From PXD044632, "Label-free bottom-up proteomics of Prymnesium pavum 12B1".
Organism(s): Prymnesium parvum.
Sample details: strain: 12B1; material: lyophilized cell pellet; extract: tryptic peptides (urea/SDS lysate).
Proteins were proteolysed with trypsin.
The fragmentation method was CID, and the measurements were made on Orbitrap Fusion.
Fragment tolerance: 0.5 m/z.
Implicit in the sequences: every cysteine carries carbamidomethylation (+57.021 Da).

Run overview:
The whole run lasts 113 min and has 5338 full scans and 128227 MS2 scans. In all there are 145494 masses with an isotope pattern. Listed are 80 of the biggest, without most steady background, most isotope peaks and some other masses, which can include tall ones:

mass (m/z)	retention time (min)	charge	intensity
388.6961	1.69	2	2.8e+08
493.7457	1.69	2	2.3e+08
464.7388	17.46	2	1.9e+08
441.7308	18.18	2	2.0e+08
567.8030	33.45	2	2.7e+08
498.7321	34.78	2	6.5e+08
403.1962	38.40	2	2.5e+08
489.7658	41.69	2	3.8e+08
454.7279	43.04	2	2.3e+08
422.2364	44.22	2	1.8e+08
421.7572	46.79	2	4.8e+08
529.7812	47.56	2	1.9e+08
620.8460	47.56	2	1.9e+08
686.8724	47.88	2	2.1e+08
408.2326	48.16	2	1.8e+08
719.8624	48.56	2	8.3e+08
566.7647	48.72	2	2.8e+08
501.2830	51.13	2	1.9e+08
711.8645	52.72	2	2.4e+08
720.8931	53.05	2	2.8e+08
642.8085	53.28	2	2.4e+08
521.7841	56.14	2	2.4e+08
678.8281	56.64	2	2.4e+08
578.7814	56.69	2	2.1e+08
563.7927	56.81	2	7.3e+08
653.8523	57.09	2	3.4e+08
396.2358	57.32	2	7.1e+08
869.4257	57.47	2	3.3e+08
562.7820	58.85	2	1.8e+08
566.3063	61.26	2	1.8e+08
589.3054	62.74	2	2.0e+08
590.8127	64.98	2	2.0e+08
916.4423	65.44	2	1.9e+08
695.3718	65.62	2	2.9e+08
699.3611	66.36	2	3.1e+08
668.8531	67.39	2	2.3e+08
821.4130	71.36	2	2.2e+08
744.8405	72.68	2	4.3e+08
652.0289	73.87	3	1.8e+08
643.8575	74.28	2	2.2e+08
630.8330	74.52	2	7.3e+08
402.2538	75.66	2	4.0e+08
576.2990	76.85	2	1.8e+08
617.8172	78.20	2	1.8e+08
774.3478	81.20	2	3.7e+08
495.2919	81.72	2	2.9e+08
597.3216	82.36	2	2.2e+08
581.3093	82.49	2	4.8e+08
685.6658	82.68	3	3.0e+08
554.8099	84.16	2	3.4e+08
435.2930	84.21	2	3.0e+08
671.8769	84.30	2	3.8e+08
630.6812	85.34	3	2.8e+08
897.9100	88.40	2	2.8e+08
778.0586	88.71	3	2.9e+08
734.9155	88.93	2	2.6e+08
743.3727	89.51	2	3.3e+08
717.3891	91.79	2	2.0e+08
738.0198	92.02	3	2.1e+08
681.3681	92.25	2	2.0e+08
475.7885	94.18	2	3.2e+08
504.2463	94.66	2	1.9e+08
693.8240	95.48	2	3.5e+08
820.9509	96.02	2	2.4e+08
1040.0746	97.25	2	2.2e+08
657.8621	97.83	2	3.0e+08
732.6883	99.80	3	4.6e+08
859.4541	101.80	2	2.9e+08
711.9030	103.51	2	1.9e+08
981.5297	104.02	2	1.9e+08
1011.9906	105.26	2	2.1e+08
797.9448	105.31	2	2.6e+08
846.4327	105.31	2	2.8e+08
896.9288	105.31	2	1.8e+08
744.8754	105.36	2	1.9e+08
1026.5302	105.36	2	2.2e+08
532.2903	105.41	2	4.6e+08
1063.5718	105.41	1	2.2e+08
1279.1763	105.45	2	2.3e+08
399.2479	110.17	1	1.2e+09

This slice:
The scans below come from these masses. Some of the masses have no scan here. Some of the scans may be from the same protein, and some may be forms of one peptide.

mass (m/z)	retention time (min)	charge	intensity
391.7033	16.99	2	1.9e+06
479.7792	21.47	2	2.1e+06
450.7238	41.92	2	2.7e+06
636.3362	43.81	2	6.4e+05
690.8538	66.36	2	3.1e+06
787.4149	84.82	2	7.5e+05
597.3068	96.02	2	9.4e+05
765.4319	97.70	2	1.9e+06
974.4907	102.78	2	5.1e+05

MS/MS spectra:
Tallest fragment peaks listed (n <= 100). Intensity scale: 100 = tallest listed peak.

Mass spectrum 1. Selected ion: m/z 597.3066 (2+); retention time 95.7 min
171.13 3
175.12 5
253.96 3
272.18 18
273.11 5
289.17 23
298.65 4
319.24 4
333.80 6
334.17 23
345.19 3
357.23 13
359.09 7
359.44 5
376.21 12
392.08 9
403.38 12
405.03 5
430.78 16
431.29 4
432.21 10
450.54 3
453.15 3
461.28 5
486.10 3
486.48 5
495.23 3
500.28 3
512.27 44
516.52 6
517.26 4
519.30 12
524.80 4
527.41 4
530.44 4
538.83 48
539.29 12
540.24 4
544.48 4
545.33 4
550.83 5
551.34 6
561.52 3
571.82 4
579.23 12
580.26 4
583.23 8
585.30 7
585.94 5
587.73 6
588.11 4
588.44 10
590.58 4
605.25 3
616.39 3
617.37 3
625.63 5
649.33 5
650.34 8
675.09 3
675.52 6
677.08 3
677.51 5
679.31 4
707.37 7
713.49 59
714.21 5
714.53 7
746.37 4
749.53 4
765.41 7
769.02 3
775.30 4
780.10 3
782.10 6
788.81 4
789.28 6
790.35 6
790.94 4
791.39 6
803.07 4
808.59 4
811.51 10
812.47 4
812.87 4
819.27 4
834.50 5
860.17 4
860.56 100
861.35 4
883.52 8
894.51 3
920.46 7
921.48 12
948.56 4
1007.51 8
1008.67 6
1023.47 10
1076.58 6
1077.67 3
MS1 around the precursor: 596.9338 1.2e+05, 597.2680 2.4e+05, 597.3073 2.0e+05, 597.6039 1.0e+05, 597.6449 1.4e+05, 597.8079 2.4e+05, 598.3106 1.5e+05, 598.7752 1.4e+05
Assignments: y1 +R = 175.12 | y3 +WA = 432.21 | y4 +S = 519.30 | y5 +M = 650.34 | y7 +PL = 860.56 | y7++ = 430.78 | y8 +Y = 1023.47 | y8++ = 512.27 | b2 +VA = 171.13 | b3 +Y = 334.17 | b4 +P = 431.29 | y6-NH3 = 746.37 | y9-H2O = 1076.58 | y9-H2O++ = 538.83 | a4 = 403.38 | precursor-H2O++ = 588.44 | y9-H2O iso1 = 1077.67
Matches:
- VAYPLMSWAR (0.99)

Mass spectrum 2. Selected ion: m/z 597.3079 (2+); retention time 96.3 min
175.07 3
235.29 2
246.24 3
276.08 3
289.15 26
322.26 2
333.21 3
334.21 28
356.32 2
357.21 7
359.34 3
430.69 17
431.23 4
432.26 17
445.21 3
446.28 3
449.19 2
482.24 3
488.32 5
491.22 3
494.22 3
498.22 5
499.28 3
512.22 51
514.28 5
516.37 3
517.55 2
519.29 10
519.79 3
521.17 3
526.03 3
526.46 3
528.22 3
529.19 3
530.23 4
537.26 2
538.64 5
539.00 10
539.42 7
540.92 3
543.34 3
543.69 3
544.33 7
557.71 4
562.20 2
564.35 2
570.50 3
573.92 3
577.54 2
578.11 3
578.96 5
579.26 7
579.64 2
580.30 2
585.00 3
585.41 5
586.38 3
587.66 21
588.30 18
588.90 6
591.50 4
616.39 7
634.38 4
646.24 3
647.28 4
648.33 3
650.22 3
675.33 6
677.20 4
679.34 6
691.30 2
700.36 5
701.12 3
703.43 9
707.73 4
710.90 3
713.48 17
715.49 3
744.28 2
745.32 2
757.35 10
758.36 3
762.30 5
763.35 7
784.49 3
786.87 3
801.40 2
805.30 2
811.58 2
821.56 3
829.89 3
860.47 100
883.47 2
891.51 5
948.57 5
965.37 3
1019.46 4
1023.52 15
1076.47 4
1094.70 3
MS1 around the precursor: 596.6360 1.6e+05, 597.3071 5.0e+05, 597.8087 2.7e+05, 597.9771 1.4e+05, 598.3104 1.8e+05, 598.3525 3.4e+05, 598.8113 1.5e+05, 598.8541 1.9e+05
The same precursor as scan 1. Recurring here: that scan's b4, y1, y3, y4, y7, y7++, y8 and y8++.
Assignments: y1 +R = 175.07 | y2 +A = 246.24 | y3 +W = 432.26 | y4 +S = 519.29 | y6 +LM = 763.35 | y7 +P = 860.47 | y7++ = 430.69 | y8 +Y = 1023.52 | y8++ = 512.22 | b3 +VAY = 334.21 | b4 +P = 431.23 | b5 +L = 544.33 | b6 +M = 675.33 | b7 +S = 762.30 | b8 +W = 948.57 | b9 +A = 1019.46 | y9-H2O++ = 539.00 | precursor-H2O++ = 588.30
Matches:
- VAYPLMSWAR (0.99)

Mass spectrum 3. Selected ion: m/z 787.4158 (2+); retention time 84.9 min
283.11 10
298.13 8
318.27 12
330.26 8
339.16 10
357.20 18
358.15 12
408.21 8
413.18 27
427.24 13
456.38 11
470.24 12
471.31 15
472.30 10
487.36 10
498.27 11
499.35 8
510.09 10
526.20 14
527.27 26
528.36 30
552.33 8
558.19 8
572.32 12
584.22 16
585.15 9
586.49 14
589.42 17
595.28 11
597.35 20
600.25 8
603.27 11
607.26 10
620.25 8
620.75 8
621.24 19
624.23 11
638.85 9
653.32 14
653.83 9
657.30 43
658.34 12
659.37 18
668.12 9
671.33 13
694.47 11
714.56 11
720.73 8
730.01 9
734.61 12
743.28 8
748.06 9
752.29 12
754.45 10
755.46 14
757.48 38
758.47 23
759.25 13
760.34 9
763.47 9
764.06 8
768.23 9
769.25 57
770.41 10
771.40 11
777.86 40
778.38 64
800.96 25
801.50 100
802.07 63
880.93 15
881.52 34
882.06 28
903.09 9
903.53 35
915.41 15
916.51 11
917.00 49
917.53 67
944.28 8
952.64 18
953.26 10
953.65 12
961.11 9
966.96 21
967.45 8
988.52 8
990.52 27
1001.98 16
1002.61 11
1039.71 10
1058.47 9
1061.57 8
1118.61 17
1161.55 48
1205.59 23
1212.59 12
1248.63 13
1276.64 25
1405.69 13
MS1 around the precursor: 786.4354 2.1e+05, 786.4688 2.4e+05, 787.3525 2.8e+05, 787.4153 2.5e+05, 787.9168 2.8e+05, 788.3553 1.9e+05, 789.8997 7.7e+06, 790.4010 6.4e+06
Assignments: y5 = 621.24 | y8 +PNA = 903.53 | y9 +S = 990.52 | y10 +A = 1061.57 | y11 +G = 1118.61 | y12 +S = 1205.59 | y13 +A = 1276.64 | y13++ = 638.85 | b3 +ALL = 298.13 | b5 +AS = 456.38 | b7 +GA = 584.22 | b8 +S = 671.33 | b8-H2O = 653.32 | y12++ or y5-H2O = 603.27 | precursor-H2O++ = 778.38
Matches:
- ALLASGASPNAAFLDR (0.99)

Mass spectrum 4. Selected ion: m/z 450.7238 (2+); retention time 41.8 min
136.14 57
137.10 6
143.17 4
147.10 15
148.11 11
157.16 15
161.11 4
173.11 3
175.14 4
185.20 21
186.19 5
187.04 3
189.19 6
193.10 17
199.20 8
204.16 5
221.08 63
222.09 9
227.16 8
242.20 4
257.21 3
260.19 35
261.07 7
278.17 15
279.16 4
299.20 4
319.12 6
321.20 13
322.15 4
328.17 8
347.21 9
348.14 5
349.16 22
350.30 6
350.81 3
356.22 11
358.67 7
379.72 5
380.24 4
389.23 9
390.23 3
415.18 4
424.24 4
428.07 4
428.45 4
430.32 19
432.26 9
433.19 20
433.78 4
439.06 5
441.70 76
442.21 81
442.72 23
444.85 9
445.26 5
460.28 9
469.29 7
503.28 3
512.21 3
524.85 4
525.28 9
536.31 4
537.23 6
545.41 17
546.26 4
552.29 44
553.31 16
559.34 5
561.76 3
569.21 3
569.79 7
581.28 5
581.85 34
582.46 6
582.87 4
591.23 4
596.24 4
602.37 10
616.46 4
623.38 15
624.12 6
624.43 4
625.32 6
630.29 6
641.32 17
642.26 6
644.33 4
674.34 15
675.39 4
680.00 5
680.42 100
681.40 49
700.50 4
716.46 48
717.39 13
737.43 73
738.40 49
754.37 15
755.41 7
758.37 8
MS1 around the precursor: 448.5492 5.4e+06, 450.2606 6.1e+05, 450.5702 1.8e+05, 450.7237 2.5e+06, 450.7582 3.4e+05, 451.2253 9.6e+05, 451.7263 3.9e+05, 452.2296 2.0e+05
Assignments: y1 +K = 147.10 | y2 +L = 260.19 | y3 +E = 389.23 | y4 +Y = 552.29 | y5 +A = 623.38 | y6 +G = 680.42 | y7 +G = 737.43 | b2 +YG = 221.08 | b3 +G = 278.17 | b4 +A = 349.16 | b5 +Y = 512.21 | b6 +E = 641.32 | b7 +L = 754.37 | y2-H2O = 242.20 | a2 = 193.10 | a4 = 321.20 | precursor-H2O++ = 442.21 | b4 iso1 = 350.30 | y3 iso1 = 390.23 | y4 iso1 = 553.31 | b6 iso1 = 642.26 | y6 iso1 = 681.40 | b7 iso1 = 755.41
Matches:
- YGGAYELK (0.99)

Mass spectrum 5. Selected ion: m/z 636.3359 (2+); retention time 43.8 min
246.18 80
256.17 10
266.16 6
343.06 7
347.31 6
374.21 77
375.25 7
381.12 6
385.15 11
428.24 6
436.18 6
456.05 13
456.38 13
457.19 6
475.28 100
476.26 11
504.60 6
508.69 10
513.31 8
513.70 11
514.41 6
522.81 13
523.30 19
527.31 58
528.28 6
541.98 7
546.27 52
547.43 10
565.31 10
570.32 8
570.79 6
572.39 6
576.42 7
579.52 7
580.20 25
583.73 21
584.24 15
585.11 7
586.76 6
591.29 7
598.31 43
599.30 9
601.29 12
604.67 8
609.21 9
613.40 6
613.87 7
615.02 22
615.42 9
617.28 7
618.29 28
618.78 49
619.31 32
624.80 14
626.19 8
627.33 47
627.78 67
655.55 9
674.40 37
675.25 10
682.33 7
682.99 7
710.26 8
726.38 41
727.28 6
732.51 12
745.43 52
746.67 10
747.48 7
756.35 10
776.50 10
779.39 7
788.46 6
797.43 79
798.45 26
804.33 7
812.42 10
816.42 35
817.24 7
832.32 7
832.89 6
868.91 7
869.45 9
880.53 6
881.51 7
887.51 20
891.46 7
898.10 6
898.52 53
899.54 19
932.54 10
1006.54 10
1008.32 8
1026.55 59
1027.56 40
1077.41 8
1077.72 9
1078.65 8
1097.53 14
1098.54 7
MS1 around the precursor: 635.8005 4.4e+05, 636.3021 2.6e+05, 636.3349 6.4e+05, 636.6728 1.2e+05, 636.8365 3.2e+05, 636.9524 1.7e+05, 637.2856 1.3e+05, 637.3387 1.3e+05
Assignments: y2 +AR = 246.18 | y3 +Q = 374.21 | y4 +T = 475.28 | y5 +A = 546.27 | y6 +Q = 674.40 | y7 +A = 745.43 | y8 +A = 816.42 | y9 +A = 887.51 | y11++ +LE = 565.31 | b3 +AAL = 256.17 | b4 +E = 385.15 | b5 +A = 456.38 | b6 +A = 527.31 | b7 +A = 598.31 | b8 +Q = 726.38 | b9 +A = 797.43 | b10 +T = 898.52 | b11 +Q = 1026.55 | b12 +A = 1097.53 | y9-H2O = 869.45 | b9-H2O = 779.39 | b10-H2O = 880.53 | b10-NH3 = 881.51 | a5 = 428.24 | a7 = 570.32 | precursor-H2O++ = 627.33 | y3 iso1 = 375.25 | y4 iso1 = 476.26 | y5 iso1 = 547.43 | b7 iso1 = 599.30 | y6 iso1 = 675.25 | b8 iso1 = 727.28 | y8 iso1 = 817.24 | b10 iso1 = 899.54 | b11 iso1 = 1027.56 | b12 iso1 = 1098.54
Matches:
- AALEAAAQATQAR (0.99)

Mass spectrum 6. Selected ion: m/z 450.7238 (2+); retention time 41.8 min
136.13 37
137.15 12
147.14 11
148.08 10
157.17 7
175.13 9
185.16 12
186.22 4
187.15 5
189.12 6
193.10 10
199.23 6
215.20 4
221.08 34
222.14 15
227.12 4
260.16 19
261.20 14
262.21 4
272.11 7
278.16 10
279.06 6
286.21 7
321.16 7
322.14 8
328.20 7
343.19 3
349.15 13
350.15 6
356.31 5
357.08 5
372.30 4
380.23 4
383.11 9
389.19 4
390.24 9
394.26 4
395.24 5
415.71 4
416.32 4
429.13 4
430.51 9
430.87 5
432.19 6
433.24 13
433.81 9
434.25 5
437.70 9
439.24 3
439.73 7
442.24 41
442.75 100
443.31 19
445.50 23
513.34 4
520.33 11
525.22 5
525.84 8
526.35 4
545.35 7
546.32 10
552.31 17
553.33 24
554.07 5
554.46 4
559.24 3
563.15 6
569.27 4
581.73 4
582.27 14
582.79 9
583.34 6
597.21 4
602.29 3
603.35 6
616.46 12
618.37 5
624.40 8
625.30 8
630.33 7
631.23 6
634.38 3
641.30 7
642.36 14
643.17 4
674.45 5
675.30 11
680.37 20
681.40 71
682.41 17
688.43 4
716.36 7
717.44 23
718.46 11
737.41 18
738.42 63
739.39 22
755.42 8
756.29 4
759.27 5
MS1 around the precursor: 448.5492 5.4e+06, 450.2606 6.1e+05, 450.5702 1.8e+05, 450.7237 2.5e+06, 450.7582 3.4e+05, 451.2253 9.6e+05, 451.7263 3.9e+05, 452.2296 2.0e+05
The same precursor as scan 4 and at about the same time. Shared peaks include scan 4's b4, b6, y1, y2, y3, y4, y6 and y7.
Assignments: y1 +K = 147.14 | y2 +L = 260.16 | y3 +E = 389.19 | y4 +Y = 552.31 | y6 +GA = 680.37 | y7 +G = 737.41 | b2 +YG = 221.08 | b3 +G = 278.16 | b4 +A = 349.15 | b6 +YE = 641.30 | a2 = 193.10
Matches:
- YGGAYELK (0.99)

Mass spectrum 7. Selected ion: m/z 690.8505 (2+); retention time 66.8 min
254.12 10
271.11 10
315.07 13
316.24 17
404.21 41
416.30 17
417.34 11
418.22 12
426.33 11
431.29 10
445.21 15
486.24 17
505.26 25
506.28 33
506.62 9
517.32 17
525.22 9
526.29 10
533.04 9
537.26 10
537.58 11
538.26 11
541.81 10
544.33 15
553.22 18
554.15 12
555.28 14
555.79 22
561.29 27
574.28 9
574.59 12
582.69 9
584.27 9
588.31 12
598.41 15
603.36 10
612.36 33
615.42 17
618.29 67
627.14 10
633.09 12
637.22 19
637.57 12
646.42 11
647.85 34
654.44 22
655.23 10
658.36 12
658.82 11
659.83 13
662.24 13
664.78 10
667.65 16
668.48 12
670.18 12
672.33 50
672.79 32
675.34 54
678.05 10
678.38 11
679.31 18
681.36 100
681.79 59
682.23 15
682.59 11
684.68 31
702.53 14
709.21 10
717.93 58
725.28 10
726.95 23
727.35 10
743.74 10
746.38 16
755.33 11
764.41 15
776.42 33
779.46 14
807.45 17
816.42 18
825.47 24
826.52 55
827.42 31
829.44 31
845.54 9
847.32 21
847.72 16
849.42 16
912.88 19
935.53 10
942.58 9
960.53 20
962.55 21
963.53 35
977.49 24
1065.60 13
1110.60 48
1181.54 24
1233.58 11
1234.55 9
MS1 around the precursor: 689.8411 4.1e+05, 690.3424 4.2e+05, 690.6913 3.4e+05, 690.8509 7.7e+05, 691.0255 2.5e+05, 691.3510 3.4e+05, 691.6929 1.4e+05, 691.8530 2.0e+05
Assignments: y3 +TQR = 404.21 | y4 +I = 517.32 | y5 +G = 574.28 | y6 +Q = 702.53 | y7 +N = 816.42 | y8 +F = 963.53 | y9 +F = 1110.60 | y9++ = 555.79 | y10 +A = 1181.54 | b3 +AQA = 271.11 | b4 +F = 418.22 | b6 +FN = 679.31 | b7 +Q = 807.45 | b9 +GI = 977.49 | b3-NH3 = 254.12 | a5 = 537.26 | precursor-H2O++ = 681.36
Matches:
- AQAFFNQGITQR (0.99)

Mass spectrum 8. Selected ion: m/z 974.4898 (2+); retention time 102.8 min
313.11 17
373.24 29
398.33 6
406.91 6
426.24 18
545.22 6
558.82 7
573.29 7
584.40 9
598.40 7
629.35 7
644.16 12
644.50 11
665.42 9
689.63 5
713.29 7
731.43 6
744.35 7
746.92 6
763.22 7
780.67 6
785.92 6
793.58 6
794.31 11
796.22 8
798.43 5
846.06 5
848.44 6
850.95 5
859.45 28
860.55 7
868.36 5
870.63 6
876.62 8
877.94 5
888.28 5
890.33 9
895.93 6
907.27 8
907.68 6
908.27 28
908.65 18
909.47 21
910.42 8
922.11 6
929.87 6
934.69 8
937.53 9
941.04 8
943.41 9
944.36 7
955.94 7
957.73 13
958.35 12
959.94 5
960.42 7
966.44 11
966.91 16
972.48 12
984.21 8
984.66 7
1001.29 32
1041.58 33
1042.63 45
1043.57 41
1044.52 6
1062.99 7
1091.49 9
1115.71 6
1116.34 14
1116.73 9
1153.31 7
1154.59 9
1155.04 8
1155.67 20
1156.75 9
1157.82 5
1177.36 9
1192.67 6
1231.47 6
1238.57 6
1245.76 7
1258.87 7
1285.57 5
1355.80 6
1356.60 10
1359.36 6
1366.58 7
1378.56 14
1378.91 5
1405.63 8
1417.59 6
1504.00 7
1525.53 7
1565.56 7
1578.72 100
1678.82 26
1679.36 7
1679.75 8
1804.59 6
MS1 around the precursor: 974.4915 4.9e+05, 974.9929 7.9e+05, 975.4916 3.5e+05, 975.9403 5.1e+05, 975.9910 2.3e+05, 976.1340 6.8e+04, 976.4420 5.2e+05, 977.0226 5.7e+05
Assignments: no ion series assigned
Matches: unknown

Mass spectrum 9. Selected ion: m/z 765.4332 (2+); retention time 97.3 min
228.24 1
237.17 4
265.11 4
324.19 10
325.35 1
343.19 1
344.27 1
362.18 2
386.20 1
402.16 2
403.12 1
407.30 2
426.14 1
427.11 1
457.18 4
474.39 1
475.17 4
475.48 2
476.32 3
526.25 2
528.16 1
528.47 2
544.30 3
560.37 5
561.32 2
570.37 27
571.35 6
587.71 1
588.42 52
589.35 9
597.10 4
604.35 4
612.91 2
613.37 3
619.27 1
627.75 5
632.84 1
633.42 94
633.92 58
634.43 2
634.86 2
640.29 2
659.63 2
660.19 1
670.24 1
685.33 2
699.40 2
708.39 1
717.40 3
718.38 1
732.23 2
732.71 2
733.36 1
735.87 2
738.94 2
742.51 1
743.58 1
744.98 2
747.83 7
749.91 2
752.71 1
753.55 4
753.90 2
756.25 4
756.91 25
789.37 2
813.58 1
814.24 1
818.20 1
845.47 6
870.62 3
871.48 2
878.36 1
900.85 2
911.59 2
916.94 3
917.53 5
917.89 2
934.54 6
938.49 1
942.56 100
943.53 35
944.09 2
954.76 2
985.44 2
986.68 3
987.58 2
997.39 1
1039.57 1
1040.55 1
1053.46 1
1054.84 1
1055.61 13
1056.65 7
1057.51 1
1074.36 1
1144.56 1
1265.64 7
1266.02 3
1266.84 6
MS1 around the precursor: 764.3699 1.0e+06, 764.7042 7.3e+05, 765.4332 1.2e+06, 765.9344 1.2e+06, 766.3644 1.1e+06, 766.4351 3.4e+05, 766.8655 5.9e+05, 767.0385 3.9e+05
Assignments: y4 = 476.32 | y5 +Q = 604.35 | y6 +L = 717.40 | y8 +GA = 845.47 | y9 +P = 942.56 | y10 +L = 1055.61 | y12++ +PI = 633.42 | b2 +TY = 265.11 | b4 +PI = 475.17 | b5 +L = 588.42 | y6-H2O = 699.40 | b4-H2O = 457.18 | b5-H2O = 570.37 | a2 = 237.17 | a5 = 560.37 | b5 iso1 = 589.35 | y6 iso1 = 718.38 | y9 iso1 = 943.53 | y10 iso1 = 1056.65
Matches:
- TYPILPGALQSTLR (0.99)

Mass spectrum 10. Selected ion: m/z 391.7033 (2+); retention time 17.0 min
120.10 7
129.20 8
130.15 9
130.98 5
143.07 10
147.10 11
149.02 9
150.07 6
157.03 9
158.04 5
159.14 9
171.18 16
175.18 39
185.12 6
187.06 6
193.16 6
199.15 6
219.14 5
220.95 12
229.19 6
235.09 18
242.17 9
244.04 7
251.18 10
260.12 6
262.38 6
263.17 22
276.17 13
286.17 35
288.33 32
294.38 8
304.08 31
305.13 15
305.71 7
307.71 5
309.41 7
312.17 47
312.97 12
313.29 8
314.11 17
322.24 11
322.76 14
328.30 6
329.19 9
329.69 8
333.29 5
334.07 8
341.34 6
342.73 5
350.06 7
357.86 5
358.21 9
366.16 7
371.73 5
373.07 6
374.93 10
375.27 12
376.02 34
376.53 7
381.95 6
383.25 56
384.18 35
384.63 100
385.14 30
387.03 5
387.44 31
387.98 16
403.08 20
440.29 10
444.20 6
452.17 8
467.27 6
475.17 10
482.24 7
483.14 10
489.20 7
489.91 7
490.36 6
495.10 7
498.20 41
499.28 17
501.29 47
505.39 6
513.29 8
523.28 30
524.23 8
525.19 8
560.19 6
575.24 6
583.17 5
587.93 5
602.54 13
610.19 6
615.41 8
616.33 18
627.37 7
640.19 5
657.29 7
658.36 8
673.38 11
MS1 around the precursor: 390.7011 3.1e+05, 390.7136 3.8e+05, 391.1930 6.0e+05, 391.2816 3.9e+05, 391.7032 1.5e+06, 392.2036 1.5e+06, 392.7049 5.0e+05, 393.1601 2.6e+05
Assignments: no ion series assigned
Matches: unassigned

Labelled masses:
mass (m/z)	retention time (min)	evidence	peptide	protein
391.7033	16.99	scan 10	unknown	-
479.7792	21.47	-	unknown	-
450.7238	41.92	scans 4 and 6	YGGAYELK	Mitochondrial fission process protein 1 (A0AB34IU19)
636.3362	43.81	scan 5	AALEAAAQATQAR	Calponin-homology (CH) domain-containing protein (A0AB34K6B8)
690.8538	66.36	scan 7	AQAFFNQGITQR	Uncharacterized protein (A0AB34J0R2)
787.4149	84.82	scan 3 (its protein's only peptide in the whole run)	ALLASGASPNAAFLDR	Uncharacterized protein (A0AB34JH48) (rests on one peptide)
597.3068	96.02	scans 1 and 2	VAYPLMSWAR	Mitochondrial fission process protein 1 (A0AB34IU19)
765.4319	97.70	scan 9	TYPILPGALQSTLR	Mitochondrial fission process protein 1 (A0AB34IU19)
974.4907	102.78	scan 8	unknown	-

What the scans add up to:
- Scans 1, 2, 4, 6 and 9: 3 peptides of Mitochondrial fission process protein 1 (AB1Y20_008337, A0AB34IU19). These scans cover residues 49-62, 91-100 and 156-163 of its 166 residues.